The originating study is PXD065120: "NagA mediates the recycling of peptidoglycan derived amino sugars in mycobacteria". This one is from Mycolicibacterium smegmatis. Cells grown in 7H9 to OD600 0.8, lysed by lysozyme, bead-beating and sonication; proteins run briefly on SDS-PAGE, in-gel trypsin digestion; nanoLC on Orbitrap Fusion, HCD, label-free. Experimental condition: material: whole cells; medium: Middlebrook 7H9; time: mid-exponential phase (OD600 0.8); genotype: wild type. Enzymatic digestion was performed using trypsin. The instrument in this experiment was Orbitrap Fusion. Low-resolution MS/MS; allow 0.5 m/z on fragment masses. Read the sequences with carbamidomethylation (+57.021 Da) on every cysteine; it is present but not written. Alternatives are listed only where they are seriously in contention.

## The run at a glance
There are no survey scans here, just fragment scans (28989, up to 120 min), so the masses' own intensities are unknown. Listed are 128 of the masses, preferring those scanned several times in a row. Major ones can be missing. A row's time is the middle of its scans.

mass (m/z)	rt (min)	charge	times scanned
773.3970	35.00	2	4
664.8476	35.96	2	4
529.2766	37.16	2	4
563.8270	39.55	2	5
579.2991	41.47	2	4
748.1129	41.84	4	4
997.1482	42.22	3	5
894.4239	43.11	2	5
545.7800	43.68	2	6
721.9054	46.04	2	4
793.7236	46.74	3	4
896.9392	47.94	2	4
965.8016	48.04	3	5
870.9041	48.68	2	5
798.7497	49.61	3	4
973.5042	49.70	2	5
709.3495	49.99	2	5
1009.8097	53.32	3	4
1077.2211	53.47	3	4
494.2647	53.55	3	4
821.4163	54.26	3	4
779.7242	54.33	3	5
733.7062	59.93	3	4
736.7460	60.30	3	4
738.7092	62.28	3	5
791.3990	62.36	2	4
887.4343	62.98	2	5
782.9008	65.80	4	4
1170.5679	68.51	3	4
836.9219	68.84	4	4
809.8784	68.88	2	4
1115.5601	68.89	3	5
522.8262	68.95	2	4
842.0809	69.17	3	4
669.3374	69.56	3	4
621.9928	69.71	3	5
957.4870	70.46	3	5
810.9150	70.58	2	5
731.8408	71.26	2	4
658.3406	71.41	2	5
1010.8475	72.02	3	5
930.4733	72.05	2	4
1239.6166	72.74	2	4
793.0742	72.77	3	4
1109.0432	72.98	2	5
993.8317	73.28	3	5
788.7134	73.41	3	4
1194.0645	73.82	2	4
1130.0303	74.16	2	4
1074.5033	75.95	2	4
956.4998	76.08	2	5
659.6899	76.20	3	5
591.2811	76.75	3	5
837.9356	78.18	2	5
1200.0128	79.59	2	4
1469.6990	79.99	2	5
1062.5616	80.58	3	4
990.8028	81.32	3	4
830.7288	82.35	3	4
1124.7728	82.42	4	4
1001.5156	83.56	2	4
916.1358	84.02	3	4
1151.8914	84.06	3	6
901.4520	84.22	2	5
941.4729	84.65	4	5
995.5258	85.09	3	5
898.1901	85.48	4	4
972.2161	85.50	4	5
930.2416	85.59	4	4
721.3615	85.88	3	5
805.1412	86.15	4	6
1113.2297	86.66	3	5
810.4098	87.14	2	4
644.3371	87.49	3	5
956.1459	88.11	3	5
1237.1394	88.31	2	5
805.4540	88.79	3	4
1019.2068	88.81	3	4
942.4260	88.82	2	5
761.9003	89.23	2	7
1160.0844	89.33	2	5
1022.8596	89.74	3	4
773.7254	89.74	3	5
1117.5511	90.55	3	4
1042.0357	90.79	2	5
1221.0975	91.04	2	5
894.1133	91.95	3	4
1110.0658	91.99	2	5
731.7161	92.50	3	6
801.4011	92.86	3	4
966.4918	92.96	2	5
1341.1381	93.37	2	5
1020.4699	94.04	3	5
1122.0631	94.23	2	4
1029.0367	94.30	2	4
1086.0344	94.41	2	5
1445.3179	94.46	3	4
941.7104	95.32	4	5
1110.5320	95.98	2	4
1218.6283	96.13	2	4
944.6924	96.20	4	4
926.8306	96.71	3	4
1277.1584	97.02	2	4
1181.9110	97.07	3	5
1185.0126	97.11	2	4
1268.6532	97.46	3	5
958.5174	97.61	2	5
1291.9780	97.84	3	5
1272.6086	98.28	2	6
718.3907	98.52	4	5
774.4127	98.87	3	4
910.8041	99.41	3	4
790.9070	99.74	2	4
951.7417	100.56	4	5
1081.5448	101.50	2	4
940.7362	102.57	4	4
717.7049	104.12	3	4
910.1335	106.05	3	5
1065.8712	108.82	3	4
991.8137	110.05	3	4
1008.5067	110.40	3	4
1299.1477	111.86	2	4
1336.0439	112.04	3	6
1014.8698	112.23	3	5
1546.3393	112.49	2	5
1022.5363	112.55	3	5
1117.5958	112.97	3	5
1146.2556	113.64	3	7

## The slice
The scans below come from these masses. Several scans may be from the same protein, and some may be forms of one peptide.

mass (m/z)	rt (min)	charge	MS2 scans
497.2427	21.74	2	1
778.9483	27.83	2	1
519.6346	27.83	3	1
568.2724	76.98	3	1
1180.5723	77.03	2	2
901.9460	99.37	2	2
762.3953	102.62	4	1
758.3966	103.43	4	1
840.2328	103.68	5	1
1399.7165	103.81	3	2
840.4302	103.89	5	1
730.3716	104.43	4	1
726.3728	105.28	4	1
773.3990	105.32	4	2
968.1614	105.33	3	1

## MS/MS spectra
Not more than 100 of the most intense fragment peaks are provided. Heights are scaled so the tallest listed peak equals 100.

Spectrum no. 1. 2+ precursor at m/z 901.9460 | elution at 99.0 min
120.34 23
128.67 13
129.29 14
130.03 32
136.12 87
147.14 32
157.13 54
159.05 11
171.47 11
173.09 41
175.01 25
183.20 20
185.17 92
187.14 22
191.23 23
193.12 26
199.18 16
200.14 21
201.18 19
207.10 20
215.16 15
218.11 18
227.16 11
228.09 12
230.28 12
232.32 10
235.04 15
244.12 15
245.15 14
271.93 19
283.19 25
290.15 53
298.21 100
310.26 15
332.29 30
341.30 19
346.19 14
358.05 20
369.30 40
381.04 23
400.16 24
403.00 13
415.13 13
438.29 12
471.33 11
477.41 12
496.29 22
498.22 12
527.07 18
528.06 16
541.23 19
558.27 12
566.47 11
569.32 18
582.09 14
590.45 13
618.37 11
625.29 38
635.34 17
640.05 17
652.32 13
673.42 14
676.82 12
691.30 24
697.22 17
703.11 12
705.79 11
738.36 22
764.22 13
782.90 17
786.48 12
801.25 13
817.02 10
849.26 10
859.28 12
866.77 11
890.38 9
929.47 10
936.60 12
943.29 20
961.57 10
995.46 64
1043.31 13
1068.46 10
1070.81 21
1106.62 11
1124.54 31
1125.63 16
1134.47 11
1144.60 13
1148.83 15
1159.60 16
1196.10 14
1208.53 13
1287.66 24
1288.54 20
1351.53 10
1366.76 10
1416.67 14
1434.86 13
Peak identities:
- y(1) +K, 147.14
- y(2) +Y, 310.26
- y(4) +DA, 496.29
- y(5) +E, 625.29
- y(6) +I, 738.36
- y(8) +EQ, 995.46
- y(9) +E, 1124.54
- y(10) +Y, 1287.66
- b(2) +AL, 185.17
- b(3) +I, 298.21
- b(4) +A, 369.30
- y(11)-H2O, 1416.67
- a(2), 157.13
- a(4), 341.30
- y(8)²⁺ or b(5)-H2O, 498.22
- Imm-Y, 136.12
- y(9) isotope, 1125.63
- y(10) isotope, 1288.54
ID: ALIAFYEEQIEDAYK
Match confidence: 99%

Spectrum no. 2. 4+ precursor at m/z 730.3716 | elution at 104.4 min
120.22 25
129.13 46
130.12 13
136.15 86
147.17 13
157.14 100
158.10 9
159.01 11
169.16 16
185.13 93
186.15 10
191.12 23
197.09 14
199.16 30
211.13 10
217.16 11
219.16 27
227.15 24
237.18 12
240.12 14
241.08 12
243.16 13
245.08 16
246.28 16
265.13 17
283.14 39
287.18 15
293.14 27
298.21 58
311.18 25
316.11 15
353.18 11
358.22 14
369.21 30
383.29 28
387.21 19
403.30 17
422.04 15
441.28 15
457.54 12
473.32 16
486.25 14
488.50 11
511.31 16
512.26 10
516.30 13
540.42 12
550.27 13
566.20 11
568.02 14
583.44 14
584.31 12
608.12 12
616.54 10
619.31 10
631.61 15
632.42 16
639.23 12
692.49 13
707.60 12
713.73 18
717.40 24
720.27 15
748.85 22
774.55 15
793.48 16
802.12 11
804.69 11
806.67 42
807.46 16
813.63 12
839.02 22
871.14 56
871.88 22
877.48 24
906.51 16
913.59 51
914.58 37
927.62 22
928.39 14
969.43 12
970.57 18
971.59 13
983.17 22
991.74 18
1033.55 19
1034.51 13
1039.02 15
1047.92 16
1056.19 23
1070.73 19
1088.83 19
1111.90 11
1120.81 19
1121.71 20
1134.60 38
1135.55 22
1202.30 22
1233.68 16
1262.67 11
Relative to scan 1, the neutral mass is about 1115.58 Da heavier. The peaks in common include that scan's b(2), b(3), b(4) and y(1).
Peak identities:
- y(1) +K, 147.17
- y(3) +HV, 383.29
- y(5) +SL, 583.44
- y(7) +M[Oxidation]F, 877.48
- y(9) +GV, 1033.55
- y(10) +T, 1134.60
- y(11) +K, 1262.67
- y(13)²⁺ +AY, 748.85
- y(14)²⁺ +D, 806.67
- y(15)²⁺ +E, 871.14
- y(16)²⁺ +I, 927.62
- y(17)²⁺ +Q, 991.74
- y(18)²⁺ +E, 1056.19
- y(19)²⁺ +E, 1120.81
- y(20)²⁺ +Y, 1202.30
- b(2) +AL, 185.13
- b(3) +I, 298.21
- b(4) +A, 369.21
- b(5) +F, 516.30
- y(1)-H2O, 129.13
- a(2), 157.14
- Imm-F, 120.22
- Imm-Y, 136.15
- y(9) isotope, 1034.51
- y(10) isotope, 1135.55
ID: ALIAFYEEQIEDAYKTGVM[Oxidation]FSLHVK
Match confidence: 99%

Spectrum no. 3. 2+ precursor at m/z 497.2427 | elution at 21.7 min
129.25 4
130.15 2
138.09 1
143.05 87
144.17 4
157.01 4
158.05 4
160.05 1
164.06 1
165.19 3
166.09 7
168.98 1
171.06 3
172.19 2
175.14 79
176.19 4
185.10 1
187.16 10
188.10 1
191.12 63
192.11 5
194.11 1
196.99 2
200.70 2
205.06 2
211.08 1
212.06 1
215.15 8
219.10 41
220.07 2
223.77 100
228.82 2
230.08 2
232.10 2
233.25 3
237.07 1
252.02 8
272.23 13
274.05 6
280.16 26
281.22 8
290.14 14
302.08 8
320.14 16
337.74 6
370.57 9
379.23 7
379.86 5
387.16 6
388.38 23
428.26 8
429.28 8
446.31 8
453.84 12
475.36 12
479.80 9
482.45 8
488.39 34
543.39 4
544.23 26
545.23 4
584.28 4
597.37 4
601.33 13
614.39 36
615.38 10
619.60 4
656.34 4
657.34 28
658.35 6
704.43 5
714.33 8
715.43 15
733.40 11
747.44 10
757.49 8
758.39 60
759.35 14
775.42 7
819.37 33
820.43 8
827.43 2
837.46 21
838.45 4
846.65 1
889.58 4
Peak identities:
- y(1) +R, 175.14
- y(2) +D, 290.14
- y(3) +R, 446.31
- y(5)²⁺ +LD, 337.74
- y(6) +T, 775.42
- y(6)²⁺, 388.38
- y(7)²⁺ +M, 453.84
- b(2) +SM, 219.10
- b(3) +T, 320.14
- b(6) +LDR, 704.43
- b(7) +D, 819.37
- y(1)-NH3, 158.05
- y(3)-H2O, 428.26
- y(3)-NH3, 429.28
- y(4)-NH3, 544.23
- y(5)-H2O, 656.34
- y(5)-NH3, 657.34
- y(6)-H2O, 757.49
- y(6)-NH3, 758.39
- b(3)-H2O, 302.08
- a(2), 191.12
- y(2)-H2O or y(4)-H2O²⁺, 272.23
- precursor-H2O²⁺, 488.39
- y(4)-NH3 isotope, 545.23
- y(5)-NH3 isotope, 658.35
- y(6)-NH3 isotope, 759.35
- b(7) isotope, 820.43
ID: SMTLDRDR
Match confidence: 99%

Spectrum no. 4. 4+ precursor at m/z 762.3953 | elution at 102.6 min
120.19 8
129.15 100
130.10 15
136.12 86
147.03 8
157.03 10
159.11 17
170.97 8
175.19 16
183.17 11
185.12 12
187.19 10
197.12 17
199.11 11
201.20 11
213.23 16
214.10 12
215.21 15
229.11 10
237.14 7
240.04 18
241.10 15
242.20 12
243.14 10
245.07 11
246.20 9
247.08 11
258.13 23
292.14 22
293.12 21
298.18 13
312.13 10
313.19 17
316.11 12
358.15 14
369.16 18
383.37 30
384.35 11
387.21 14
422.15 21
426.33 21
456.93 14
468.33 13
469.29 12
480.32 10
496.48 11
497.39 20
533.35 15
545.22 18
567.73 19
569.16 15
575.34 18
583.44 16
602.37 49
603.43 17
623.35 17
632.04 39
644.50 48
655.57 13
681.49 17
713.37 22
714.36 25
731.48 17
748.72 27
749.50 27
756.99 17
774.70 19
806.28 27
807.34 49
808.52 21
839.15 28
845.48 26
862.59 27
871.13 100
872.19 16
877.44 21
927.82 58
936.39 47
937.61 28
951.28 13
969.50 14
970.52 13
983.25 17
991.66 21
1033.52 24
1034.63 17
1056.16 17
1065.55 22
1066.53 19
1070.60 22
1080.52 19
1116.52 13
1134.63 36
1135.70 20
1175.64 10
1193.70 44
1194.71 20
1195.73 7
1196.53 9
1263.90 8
Relative to scan 2, this peptide measures about 128.09 Da heavier. Shared peaks include scan 2's y(5), y(7), y(9), y(10), y(15)²⁺, y(16)²⁺, y(17)²⁺ and y(18)²⁺. Moved by the same mass: scan 2's b(2) to 313.19 (b(3) here), b(3) to 426.33 (b(4) here), b(4) to 497.39 (b(5) here), b(5) to 644.50 (b(6) here).
Peak identities:
- y(1) +K, 147.03
- y(3) +HV, 383.37
- y(4) +L, 496.48
- y(5) +S, 583.44
- y(7) +M[Oxidation]F, 877.44
- y(9) +GV, 1033.52
- y(10) +T, 1134.63
- y(11)²⁺ +K, 632.04
- y(15)²⁺, 871.13
- y(16)²⁺ +I, 927.82
- y(17)²⁺ +Q, 991.66
- y(18)²⁺ +E, 1056.16
- b(3) +KAL, 313.19
- b(4) +I, 426.33
- b(5) +A, 497.39
- b(6) +F, 644.50
- b(7) +Y, 807.34
- b(8) +E, 936.39
- b(9) +E, 1065.55
- b(9)²⁺, 533.35
- b(10) +Q, 1193.70
- y(1)-H2O, 129.15
- b(10)-H2O, 1175.64
- y(12)²⁺ or y(6)-NH3, 713.37
- Imm-F, 120.19
- Imm-Y, 136.12
- y(3) isotope, 384.35
- b(7) isotope, 808.52
- y(9) isotope, 1034.63
- b(9) isotope, 1066.53
- y(10) isotope, 1135.70
- b(10) isotope, 1194.71
ID: KALIAFYEEQIEDAYKTGVM[Oxidation]FSLHVK
Match confidence: 99%

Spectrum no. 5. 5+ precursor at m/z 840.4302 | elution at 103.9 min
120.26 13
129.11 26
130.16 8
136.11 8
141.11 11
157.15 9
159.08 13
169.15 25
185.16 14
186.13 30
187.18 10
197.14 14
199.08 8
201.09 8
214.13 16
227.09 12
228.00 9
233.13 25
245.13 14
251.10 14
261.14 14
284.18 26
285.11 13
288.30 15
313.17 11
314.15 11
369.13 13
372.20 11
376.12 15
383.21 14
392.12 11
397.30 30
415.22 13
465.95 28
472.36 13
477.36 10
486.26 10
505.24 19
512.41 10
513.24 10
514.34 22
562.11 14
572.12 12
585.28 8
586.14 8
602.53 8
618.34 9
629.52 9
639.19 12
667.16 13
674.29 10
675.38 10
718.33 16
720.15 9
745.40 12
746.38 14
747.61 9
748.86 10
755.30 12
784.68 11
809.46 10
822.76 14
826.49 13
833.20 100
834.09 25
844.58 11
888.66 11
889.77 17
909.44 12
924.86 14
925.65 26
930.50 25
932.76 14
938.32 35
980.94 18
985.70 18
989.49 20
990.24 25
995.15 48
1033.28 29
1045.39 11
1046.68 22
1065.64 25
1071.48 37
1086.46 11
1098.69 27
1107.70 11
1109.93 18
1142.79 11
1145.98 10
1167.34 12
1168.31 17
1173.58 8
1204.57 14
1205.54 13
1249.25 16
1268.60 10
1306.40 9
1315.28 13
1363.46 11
Peak identities:
- y(2) +HK, 284.18
- y(3) +L, 397.30
- y(4) +D, 512.41
- y(21)²⁺, 1249.25
- y(23)²⁺ +DL, 1363.46
- y(24)³⁺ +S, 938.32
- y(26)³⁺ +GL, 995.15
- y(28)³⁺ +NN[Deamidated], 1071.48
- b(2) +LF, 261.14
- b(3) +D, 376.12
- b(4) +E, 505.24
- b(5) +L, 618.34
- y(1)-H2O, 129.11
- a(2), 233.13
- y(21)³⁺ or y(14)²⁺, 833.20
- Imm-F, 120.26
- Imm-Y, 136.11
ID: LFDELGVNVNN[Deamidated]GLSDLYDKIEALPASQREEIIEDLHK
Match confidence: 70%
Other possibilities: LFDELGVNVN[Deamidated]NGLSDLYDKIEALPASQREEIIEDLHK (15%)
The fragments leave the site open.

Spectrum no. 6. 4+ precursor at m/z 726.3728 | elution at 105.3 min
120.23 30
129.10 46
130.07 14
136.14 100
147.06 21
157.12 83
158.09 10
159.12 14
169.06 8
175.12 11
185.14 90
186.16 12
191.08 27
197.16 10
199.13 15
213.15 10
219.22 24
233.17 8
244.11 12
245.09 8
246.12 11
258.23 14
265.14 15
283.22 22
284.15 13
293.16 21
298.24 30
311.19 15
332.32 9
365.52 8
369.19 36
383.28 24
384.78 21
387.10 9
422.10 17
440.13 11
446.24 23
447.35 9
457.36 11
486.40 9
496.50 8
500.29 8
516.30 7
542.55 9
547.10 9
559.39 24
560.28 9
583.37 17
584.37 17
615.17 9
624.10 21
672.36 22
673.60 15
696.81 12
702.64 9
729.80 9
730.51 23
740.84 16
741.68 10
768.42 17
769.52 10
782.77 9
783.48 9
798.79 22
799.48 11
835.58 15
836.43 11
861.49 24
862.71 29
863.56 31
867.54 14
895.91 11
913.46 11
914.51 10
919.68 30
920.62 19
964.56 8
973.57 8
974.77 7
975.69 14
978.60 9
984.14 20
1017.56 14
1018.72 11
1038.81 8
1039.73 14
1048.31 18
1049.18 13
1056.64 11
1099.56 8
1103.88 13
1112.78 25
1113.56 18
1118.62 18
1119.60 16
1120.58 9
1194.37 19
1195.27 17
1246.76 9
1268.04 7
Relative to scan 2, this peptide measures about 16.00 Da lighter. The peaks in common include that scan's b(2), b(3), b(4), b(5), y(1), y(3) and y(5). Moved by the same mass, divided by the ion's charge: that scan's y(7) to 861.49, y(9) to 1017.56, y(10) to 1118.62, y(11) to 1246.76, y(13)²⁺ to 740.84.
Peak identities:
- y(1) +K, 147.06
- y(2) +V, 246.12
- y(3) +H, 383.28
- y(5) +SL, 583.37
- y(6) +F, 730.51
- y(7) +M, 861.49
- y(9) +GV, 1017.56
- y(10) +T, 1118.62
- y(11) +K, 1246.76
- y(13)²⁺ +AY, 740.84
- y(18)²⁺, 1048.31
- y(19)²⁺ +E, 1112.78
- y(20)²⁺ +Y, 1194.37
- y(21)²⁺ +F, 1268.04
- b(2) +AL, 185.14
- b(3) +I, 298.24
- b(4) +A, 369.19
- b(5) +F, 516.30
- y(1)-H2O, 129.10
- a(2), 157.12
- Imm-F, 120.23
- Imm-Y, 136.14
- y(9) isotope, 1018.72
ID: ALIAFYEEQIEDAYKTGVMFSLHVK
Match confidence: 99%

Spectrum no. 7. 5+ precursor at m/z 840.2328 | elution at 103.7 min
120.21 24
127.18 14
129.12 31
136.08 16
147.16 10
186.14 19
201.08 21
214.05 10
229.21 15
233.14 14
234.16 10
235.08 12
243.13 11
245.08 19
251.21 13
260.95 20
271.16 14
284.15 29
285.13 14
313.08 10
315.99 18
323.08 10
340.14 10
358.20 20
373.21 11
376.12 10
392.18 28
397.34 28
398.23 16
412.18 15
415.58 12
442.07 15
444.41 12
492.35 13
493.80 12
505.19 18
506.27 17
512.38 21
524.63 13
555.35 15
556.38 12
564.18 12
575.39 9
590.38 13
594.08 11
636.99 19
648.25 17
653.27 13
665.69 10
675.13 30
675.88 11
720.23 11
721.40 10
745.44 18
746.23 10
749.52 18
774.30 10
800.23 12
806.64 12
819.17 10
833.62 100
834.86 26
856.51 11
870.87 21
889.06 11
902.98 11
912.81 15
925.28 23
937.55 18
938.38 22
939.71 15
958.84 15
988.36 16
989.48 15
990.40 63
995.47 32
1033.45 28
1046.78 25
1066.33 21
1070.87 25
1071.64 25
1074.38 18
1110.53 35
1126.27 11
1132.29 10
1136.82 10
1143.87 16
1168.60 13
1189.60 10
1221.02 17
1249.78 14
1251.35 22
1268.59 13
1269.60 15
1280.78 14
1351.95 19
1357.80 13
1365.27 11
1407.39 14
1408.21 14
Peak identities:
- y(1) +K, 147.16
- y(2) +H, 284.15
- y(3) +L, 397.34
- y(4) +D, 512.38
- b(3) +LFD, 376.12
- b(4) +E, 505.19
- b(6) +LG, 675.13
- b(7) +V, 774.30
- b(18)²⁺, 990.40
- y(1)-H2O, 129.12
- b(2)-H2O, 243.13
- b(3)-H2O, 358.20
- a(2), 233.14
- b(20)²⁺ or y(19)²⁺, 1110.53
- Imm-F, 120.21
- Imm-Y, 136.08
ID: LFDELGVNVNNGLSDLYDKIEALPASQREEIIEDLHK
Match confidence: 90%

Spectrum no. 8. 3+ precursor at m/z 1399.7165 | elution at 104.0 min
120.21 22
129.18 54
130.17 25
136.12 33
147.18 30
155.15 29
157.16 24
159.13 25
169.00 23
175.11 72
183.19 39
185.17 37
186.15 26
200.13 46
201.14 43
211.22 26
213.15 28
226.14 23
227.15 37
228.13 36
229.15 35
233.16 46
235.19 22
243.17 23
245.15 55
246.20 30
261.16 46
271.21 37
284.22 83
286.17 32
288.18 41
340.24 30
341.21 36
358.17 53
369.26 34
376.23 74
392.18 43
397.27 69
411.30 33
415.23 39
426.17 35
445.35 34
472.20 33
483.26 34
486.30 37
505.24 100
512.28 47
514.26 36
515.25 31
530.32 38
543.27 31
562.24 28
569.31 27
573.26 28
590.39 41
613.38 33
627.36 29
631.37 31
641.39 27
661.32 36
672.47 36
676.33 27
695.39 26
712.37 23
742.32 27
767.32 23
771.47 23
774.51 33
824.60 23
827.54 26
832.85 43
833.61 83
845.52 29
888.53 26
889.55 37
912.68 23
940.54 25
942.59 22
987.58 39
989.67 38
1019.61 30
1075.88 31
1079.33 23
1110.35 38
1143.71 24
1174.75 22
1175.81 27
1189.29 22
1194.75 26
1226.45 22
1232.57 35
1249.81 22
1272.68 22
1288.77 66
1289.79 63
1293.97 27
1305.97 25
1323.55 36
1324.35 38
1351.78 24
The same neutral mass as scan 7, in a different charge state and at about the same time. Recurring here: scan 7's b(3), b(4), b(7), y(1), y(2), y(3) and y(4).
Peak identities:
- y(1) +K, 147.18
- y(2) +H, 284.22
- y(3) +L, 397.27
- y(4) +D, 512.28
- y(19)²⁺, 1110.35
- y(22)²⁺ +LYD, 1305.97
- b(2) +LF, 261.16
- b(3) +D, 376.23
- b(4) +E, 505.24
- b(7) +LGV, 774.51
- b(8) +N, 888.53
- b(9) +V, 987.58
- b(12) +NNG, 1272.68
- b(2)-H2O, 243.17
- b(3)-H2O, 358.17
- a(2), 233.16
- y(5) or y(10)²⁺, 641.39
- Imm-F, 120.21
- Imm-Y, 136.12
ID: LFDELGVNVNNGLSDLYDKIEALPASQREEIIEDLHK
Match confidence: 90%

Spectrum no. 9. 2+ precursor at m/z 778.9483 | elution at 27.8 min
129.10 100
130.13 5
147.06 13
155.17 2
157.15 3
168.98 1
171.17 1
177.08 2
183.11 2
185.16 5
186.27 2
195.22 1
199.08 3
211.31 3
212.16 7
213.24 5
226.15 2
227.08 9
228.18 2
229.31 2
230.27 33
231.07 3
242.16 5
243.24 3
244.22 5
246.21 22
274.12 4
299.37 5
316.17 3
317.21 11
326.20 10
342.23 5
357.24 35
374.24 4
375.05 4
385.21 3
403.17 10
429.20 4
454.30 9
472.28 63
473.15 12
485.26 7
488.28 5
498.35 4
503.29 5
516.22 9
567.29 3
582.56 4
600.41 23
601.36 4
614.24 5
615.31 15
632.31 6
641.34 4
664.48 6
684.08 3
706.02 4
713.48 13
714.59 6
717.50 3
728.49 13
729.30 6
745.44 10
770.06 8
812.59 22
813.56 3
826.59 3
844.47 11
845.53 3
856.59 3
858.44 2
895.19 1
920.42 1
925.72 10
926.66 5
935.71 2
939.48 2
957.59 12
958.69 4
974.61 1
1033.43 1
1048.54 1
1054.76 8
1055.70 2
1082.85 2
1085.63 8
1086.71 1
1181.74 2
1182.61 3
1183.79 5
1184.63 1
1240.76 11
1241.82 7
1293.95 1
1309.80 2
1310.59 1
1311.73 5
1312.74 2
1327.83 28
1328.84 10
Peak identities:
- y(1) +K, 147.06
- y(2) +V, 246.21
- y(4) +PE, 472.28
- y(5) +K, 600.41
- y(6) +L, 713.48
- y(7) +V, 812.59
- y(8) +I, 925.72
- y(9) +E, 1054.76
- y(10) +E, 1183.79
- y(11) +G, 1240.76
- y(12) +S, 1327.83
- y(12)²⁺, 664.48
- y(13)²⁺ +K, 728.49
- b(2) +TK, 230.27
- b(3) +S, 317.21
- b(4) +G, 374.24
- b(5) +E, 503.29
- b(6) +E, 632.31
- b(7) +I, 745.44
- b(8) +V, 844.47
- b(9) +L, 957.59
- b(10) +K, 1085.63
- b(11) +P, 1182.61
- b(12) +E, 1311.73
- y(1)-H2O, 129.10
- y(12)-H2O, 1309.80
- b(2)-H2O, 212.16
- b(4)-NH3, 357.24
- b(5)-H2O, 485.26
- b(6)-H2O, 614.24
- b(6)-NH3, 615.31
- b(8)-H2O, 826.59
- b(9)-H2O, 939.48
- y(4)-H2O or y(8)-H2O²⁺, 454.30
- precursor-H2O²⁺, 770.06
- y(4) isotope, 473.15
- y(5) isotope, 601.36
- y(6) isotope, 714.59
- y(7) isotope, 813.56
- b(8) isotope, 845.53
- y(8) isotope, 926.66
- b(9) isotope, 958.69
- y(9) isotope, 1055.70
- b(10) isotope, 1086.71
- y(10) isotope, 1184.63
- y(11) isotope, 1241.82
- b(12) isotope, 1312.74
- y(12) isotope, 1328.84
ID: TKSGEEIVLKPEVK
Match confidence: 99%

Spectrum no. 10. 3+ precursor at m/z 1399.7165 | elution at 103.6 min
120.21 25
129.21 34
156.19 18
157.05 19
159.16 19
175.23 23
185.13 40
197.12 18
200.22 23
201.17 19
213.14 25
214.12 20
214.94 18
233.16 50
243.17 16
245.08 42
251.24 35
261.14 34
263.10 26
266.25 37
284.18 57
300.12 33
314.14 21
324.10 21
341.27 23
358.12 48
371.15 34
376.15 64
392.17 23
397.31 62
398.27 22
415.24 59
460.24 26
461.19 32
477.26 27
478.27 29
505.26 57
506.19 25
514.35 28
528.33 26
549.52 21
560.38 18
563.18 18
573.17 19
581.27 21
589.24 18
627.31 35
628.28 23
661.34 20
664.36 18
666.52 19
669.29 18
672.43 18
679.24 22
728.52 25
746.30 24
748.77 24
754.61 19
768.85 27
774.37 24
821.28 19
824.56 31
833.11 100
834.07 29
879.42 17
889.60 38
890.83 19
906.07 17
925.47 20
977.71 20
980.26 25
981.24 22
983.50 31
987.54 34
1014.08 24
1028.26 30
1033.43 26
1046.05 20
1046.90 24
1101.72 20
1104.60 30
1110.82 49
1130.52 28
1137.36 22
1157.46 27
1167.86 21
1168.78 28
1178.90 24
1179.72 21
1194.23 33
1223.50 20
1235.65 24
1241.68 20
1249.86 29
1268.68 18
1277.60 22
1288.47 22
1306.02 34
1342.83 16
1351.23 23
The same precursor as scan 8 and at about the same time. The peaks in common include that scan's b(2), b(3), b(4), b(7), b(9), y(2), y(3) and y(22)²⁺.
Peak identities:
- y(2) +HK, 284.18
- y(3) +L, 397.31
- y(15)²⁺, 889.60
- y(18)²⁺ +IEA, 1046.05
- y(20)²⁺ +DK, 1167.86
- y(22)²⁺ +LY, 1306.02
- y(32)³⁺, 1194.23
- b(2) +LF, 261.14
- b(3) +D, 376.15
- b(4) +E, 505.26
- b(7) +LGV, 774.37
- b(9) +NV, 987.54
- b(20)²⁺, 1110.82
- y(1)-H2O, 129.21
- y(2)-H2O, 266.25
- b(2)-H2O, 243.17
- a(2), 233.16
- a(4), 477.26
- y(14)²⁺ or y(21)³⁺, 833.11
- b(25)²⁺ or b(36)³⁺, 1351.23
- Imm-F, 120.21
- y(3) isotope, 398.27
- b(4) isotope, 506.19
ID: LFDELGVNVNNGLSDLYDKIEALPASQREEIIEDLHK
Match confidence: 99%

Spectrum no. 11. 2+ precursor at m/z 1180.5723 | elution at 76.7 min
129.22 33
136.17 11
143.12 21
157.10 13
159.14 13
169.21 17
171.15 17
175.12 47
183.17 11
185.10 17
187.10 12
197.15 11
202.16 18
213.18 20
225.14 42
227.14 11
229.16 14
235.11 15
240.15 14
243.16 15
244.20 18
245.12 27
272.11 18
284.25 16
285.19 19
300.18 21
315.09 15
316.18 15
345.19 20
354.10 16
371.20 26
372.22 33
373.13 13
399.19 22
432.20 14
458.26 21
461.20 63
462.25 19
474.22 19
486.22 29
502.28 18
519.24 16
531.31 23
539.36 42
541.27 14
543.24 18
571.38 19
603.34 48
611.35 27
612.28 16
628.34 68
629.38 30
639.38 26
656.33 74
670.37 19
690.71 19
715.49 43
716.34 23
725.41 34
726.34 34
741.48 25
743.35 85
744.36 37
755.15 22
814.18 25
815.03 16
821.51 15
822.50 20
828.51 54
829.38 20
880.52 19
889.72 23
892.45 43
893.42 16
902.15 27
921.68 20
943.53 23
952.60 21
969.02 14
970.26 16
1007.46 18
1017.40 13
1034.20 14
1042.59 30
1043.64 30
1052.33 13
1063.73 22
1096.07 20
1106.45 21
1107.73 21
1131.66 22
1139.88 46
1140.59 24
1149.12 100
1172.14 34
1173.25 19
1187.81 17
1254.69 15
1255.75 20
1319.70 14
Peak identities:
- y(1) +R, 175.12
- y(5), 603.34
- y(7) +SM, 821.51
- y(8) +A, 892.45
- y(9) +D, 1007.46
- y(10) +V, 1106.45
- y(17)²⁺, 921.68
- b(2) +GI, 171.15
- b(4) +SN, 372.22
- b(5) +F, 519.24
- b(6) +H, 656.33
- b(7) +S, 743.35
- b(10) +PSD, 1042.59
- b(12) +VI, 1254.69
- y(1)-H2O, 157.10
- b(3)-H2O, 240.15
- b(4)-H2O, 354.10
- b(5)-NH3, 502.28
- b(6)-NH3, 639.38
- b(7)-H2O, 725.41
- b(7)-NH3, 726.34
- a(2), 143.12
- b(7) isotope, 744.36
- y(8) isotope, 893.42
ID: GISNFHSPSDVIVDASMPAM[Oxidation]IR
Match confidence: 95%

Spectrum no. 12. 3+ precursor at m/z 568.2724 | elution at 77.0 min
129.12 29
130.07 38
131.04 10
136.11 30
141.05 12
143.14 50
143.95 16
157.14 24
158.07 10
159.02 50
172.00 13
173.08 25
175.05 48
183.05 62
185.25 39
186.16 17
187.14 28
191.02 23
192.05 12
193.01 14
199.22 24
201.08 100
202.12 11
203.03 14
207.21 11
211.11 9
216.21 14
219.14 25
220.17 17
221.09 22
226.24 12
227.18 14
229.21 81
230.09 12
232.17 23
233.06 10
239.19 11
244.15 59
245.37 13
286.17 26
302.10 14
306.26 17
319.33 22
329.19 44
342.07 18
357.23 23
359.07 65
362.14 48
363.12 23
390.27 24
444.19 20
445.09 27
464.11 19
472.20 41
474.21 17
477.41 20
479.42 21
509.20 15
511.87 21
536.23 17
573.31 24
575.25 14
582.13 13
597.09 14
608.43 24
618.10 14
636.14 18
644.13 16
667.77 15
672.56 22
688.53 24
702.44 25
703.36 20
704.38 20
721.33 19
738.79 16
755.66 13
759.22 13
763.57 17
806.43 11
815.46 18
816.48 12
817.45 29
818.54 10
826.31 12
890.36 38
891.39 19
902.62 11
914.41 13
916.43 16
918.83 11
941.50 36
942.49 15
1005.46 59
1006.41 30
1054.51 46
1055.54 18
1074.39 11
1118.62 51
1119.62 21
Peak identities:
- y(3) +SKK, 362.14
- y(4) +M[Oxidation], 509.20
- y(7) +SMY, 890.36
- y(8) +D, 1005.46
- y(9) +I, 1118.62
- y(12)²⁺ +GDI, 702.44
- b(2) +LD, 229.21
- b(4) +AG, 357.23
- b(5) +D, 472.20
- b(2)-H2O, 211.11
- a(2), 201.08
- Imm-Y, 136.11
- y(7) isotope, 891.39
- y(8) isotope, 1006.41
- y(9) isotope, 1119.62
ID: LDAGDIIDSMYM[Oxidation]SKK
Match confidence: 95%

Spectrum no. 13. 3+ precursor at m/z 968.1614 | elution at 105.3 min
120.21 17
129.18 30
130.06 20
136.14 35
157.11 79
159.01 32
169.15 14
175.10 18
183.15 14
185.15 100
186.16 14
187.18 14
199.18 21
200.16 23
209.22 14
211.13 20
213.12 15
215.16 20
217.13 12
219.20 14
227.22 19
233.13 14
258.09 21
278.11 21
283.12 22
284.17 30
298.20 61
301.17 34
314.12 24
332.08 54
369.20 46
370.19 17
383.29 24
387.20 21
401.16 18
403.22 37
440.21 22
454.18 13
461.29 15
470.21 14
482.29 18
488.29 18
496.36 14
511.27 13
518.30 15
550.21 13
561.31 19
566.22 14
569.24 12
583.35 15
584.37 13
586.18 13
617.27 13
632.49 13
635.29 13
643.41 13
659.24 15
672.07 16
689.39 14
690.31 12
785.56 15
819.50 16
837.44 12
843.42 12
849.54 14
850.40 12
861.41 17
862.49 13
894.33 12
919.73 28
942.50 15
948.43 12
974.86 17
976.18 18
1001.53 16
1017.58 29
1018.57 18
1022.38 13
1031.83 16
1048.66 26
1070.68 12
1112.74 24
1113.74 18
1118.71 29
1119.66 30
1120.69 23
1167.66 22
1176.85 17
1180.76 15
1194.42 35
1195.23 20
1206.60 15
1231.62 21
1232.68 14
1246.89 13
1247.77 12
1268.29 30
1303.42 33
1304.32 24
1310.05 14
The same neutral mass as scan 6, in a different charge state and at about the same time. Shared peaks include scan 6's b(4), y(3), y(5), y(7), y(9), y(10), y(19)²⁺ and y(20)²⁺.
Peak identities:
- y(3) +HVK, 383.29
- y(4) +L, 496.36
- y(5) +S, 583.35
- y(7) +MF, 861.41
- y(9) +GV, 1017.58
- y(10) +T, 1118.71
- y(19)²⁺, 1112.74
- y(20)²⁺ +Y, 1194.42
- y(22)²⁺ +AF, 1303.42
- b(2) +AL, 185.15
- b(3) +I, 298.20
- b(4) +A, 369.20
- y(8)-H2O, 942.50
- a(2), 157.11
- y(16)²⁺ or b(24)³⁺, 919.73
- Imm-F, 120.21
- Imm-Y, 136.14
- y(9) isotope, 1018.57
ID: ALIAFYEEQIEDAYKTGVMFSLHVK
Match confidence: 99%

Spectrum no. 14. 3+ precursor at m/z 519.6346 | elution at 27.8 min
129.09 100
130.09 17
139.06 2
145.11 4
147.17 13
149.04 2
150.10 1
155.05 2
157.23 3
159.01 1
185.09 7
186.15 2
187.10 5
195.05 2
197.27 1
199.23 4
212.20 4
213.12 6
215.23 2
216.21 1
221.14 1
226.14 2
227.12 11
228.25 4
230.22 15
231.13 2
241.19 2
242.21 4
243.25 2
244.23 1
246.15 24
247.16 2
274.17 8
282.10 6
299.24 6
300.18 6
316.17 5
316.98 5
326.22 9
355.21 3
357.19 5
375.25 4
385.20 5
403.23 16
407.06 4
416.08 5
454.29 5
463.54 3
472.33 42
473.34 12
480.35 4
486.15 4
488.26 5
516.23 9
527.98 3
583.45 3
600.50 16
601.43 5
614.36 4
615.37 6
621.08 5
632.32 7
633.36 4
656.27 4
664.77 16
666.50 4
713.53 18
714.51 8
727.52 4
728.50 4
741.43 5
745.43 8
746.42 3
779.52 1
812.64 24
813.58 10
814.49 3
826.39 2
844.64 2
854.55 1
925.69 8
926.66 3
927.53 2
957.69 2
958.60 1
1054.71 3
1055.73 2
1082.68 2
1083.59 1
Same neutral mass as scan 9, at another charge and at about the same time. Shared peaks include scan 9's y(2), y(4), y(5), y(6), y(7), y(8), y(9) and y(12)²⁺.
Peak identities:
- y(1) +K, 147.17
- y(2) +V, 246.15
- y(3) +E, 375.25
- y(4) +P, 472.33
- y(5) +K, 600.50
- y(6) +L, 713.53
- y(7) +V, 812.64
- y(8) +I, 925.69
- y(8)²⁺, 463.54
- y(9) +E, 1054.71
- y(9)²⁺, 527.98
- y(11)²⁺ +GE, 621.08
- y(12)²⁺ +S, 664.77
- b(2) +TK, 230.22
- b(6), 632.32
- b(7) +I, 745.43
- y(1)-H2O, 129.09
- b(2)-H2O, 212.20
- b(3)-H2O, 299.24
- b(6)-H2O, 614.36
- y(4) isotope, 473.34
- y(5) isotope, 601.43
- b(6) isotope, 633.36
- y(6) isotope, 714.51
- b(7) isotope, 746.42
- y(7) isotope, 813.58
- y(8) isotope, 926.66
- y(9) isotope, 1055.73
ID: TKSGEEIVLKPEVK
Match confidence: 99%

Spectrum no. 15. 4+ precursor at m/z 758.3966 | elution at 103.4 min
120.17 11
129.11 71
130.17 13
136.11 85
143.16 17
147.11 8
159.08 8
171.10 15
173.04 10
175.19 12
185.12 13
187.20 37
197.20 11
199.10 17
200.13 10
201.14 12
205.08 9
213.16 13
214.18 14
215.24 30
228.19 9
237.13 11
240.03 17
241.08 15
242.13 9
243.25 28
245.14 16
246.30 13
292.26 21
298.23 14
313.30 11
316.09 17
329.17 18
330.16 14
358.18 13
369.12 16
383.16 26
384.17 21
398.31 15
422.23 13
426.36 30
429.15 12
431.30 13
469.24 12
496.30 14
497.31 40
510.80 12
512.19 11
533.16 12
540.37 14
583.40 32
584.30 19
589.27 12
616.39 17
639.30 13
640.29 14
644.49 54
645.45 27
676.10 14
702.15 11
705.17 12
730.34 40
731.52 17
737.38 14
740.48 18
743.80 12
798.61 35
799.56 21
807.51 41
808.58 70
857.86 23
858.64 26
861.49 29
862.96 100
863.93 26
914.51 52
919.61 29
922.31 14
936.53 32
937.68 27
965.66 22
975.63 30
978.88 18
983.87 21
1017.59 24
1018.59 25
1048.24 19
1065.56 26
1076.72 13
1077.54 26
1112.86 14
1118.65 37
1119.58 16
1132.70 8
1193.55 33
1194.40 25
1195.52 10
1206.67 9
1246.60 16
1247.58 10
Against scan 4, this peptide measures about 15.99 Da lighter. Shared peaks include that scan's b(7), b(8), b(9), b(10), y(1), y(3), y(4) and y(5). Shifted by that mass, divided by the ion's charge: scan 4's y(7) to 861.49, y(9) to 1017.59, y(10) to 1118.65, y(15)²⁺ to 862.96, y(18)²⁺ to 1048.24.
Peak identities:
- y(1) +K, 147.11
- y(3) +HV, 383.16
- y(4) +L, 496.30
- y(5) +S, 583.40
- y(6) +F, 730.34
- y(7) +M, 861.49
- y(7)²⁺, 431.30
- y(9) +GV, 1017.59
- y(10) +T, 1118.65
- y(11) +K, 1246.60
- y(14)²⁺ +DAY, 798.61
- y(15)²⁺ +E, 862.96
- y(18)²⁺ +EQI, 1048.24
- y(19)²⁺ +E, 1112.86
- b(3) +KAL, 313.30
- b(4) +I, 426.36
- b(5) +A, 497.31
- b(6) +F, 644.49
- b(7) +Y, 807.51
- b(8) +E, 936.53
- b(9) +E, 1065.56
- b(10) +Q, 1193.55
- y(1)-H2O, 129.11
- y(2)-H2O, 228.19
- b(19)-H2O²⁺, 1076.72
- a(4), 398.31
- y(16)²⁺ or b(8)-NH3, 919.61
- Imm-F, 120.17
- Imm-Y, 136.11
- b(6) isotope, 645.45
- y(6) isotope, 731.52
- y(10) isotope, 1119.58
- y(11) isotope, 1247.58
ID: KALIAFYEEQIEDAYKTGVMFSLHVK
Match confidence: 99%

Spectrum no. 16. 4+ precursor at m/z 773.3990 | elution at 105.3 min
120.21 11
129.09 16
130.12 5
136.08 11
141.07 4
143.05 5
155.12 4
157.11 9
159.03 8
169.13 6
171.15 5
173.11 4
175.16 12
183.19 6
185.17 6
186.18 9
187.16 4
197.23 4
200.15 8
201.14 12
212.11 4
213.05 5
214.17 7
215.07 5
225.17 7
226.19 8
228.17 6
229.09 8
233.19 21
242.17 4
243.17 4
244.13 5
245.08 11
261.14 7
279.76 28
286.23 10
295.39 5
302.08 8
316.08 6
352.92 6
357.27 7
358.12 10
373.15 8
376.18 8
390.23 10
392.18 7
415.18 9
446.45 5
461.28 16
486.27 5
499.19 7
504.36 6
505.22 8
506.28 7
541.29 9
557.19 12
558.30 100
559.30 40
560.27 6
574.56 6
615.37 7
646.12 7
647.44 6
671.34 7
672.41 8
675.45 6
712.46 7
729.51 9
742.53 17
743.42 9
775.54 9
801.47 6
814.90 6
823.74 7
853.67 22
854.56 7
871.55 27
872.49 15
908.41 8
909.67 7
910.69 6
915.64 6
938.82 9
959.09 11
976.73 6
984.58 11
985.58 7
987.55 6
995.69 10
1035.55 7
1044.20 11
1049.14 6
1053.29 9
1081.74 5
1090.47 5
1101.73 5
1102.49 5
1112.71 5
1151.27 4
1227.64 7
Against scan 7, this peptide measures about 1106.56 Da lighter. Recurring here: that scan's b(3), b(4) and b(6).
Peak identities:
- y(1) +R, 175.16
- y(3) +SQ, 390.23
- y(4) +A, 461.28
- y(5) +P, 558.30
- y(5)²⁺, 279.76
- y(6) +L, 671.34
- y(7) +A, 742.53
- y(8) +E, 871.55
- y(9) +I, 984.58
- y(10) +K, 1112.71
- y(11) +D, 1227.64
- y(15)²⁺, 853.67
- y(17)²⁺ +GL, 938.82
- y(18)²⁺ +N, 995.69
- b(2) +LF, 261.14
- b(3) +D, 376.18
- b(4) +E, 505.22
- b(6) +LG, 675.45
- b(9) +VNV, 987.55
- y(1)-H2O, 157.11
- y(2)-NH3, 286.23
- y(5)-NH3, 541.29
- b(2)-H2O, 243.17
- b(3)-H2O, 358.12
- a(2), 233.19
- Imm-F, 120.21
- Imm-Y, 136.08
- y(5) isotope, 559.30
- y(7) isotope, 743.42
- y(8) isotope, 872.49
- y(9) isotope, 985.58
ID: LFDELGVNVNNGLSDLYDKIEALPASQR
Match confidence: 99%

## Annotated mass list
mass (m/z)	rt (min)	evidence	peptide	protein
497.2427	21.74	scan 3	SMTLDRDR	Isocitrate dehydrogenase [NADP] (A0QSZ3)
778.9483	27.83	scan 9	TKSGEEIVLKPEVK	Isocitrate dehydrogenase [NADP] (A0QSZ3)
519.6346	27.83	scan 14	TKSGEEIVLKPEVK	Isocitrate dehydrogenase [NADP] (A0QSZ3)
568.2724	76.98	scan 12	LDAGDIIDSMYM[Oxidation]SKK	Isocitrate dehydrogenase [NADP] (A0QSZ3)
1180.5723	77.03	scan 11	GISNFHSPSDVIVDASMPAM[Oxidation]IR	Isocitrate dehydrogenase [NADP] (A0QSZ3)
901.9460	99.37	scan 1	ALIAFYEEQIEDAYK	Isocitrate dehydrogenase [NADP] (A0QSZ3)
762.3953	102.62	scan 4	KALIAFYEEQIEDAYKTGVM[Oxidation]FSLHVK	Isocitrate dehydrogenase [NADP] (A0QSZ3)
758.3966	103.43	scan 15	KALIAFYEEQIEDAYKTGVMFSLHVK	Isocitrate dehydrogenase [NADP] (A0QSZ3)
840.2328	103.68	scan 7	LFDELGVNVNNGLSDLYDKIEALPASQREEIIEDLHK	Isocitrate dehydrogenase [NADP] (A0QSZ3)
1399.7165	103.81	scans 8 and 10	LFDELGVNVNNGLSDLYDKIEALPASQREEIIEDLHK	Isocitrate dehydrogenase [NADP] (A0QSZ3)
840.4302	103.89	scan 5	LFDELGVNVNN[Deamidated]GLSDLYDKIEALPASQREEIIEDLHK (site uncertain)	Isocitrate dehydrogenase [NADP] (A0QSZ3)
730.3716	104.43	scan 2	ALIAFYEEQIEDAYKTGVM[Oxidation]FSLHVK	Isocitrate dehydrogenase [NADP] (A0QSZ3)
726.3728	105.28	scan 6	ALIAFYEEQIEDAYKTGVMFSLHVK	Isocitrate dehydrogenase [NADP] (A0QSZ3)
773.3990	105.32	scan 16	LFDELGVNVNNGLSDLYDKIEALPASQR	Isocitrate dehydrogenase [NADP] (A0QSZ3)
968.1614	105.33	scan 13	ALIAFYEEQIEDAYKTGVMFSLHVK	Isocitrate dehydrogenase [NADP] (A0QSZ3)

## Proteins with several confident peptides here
- Scans 1, 2, 3, 4, 5, 6, 7, 8, 9, 10, 11, 12, 13, 14, 15 and 16: 9 peptides of Isocitrate dehydrogenase [NADP] (MSMEG_1654, A0QSZ3). These scans cover residues 189-196, 204-257, 287-323 and 339-360 of its 743 residues.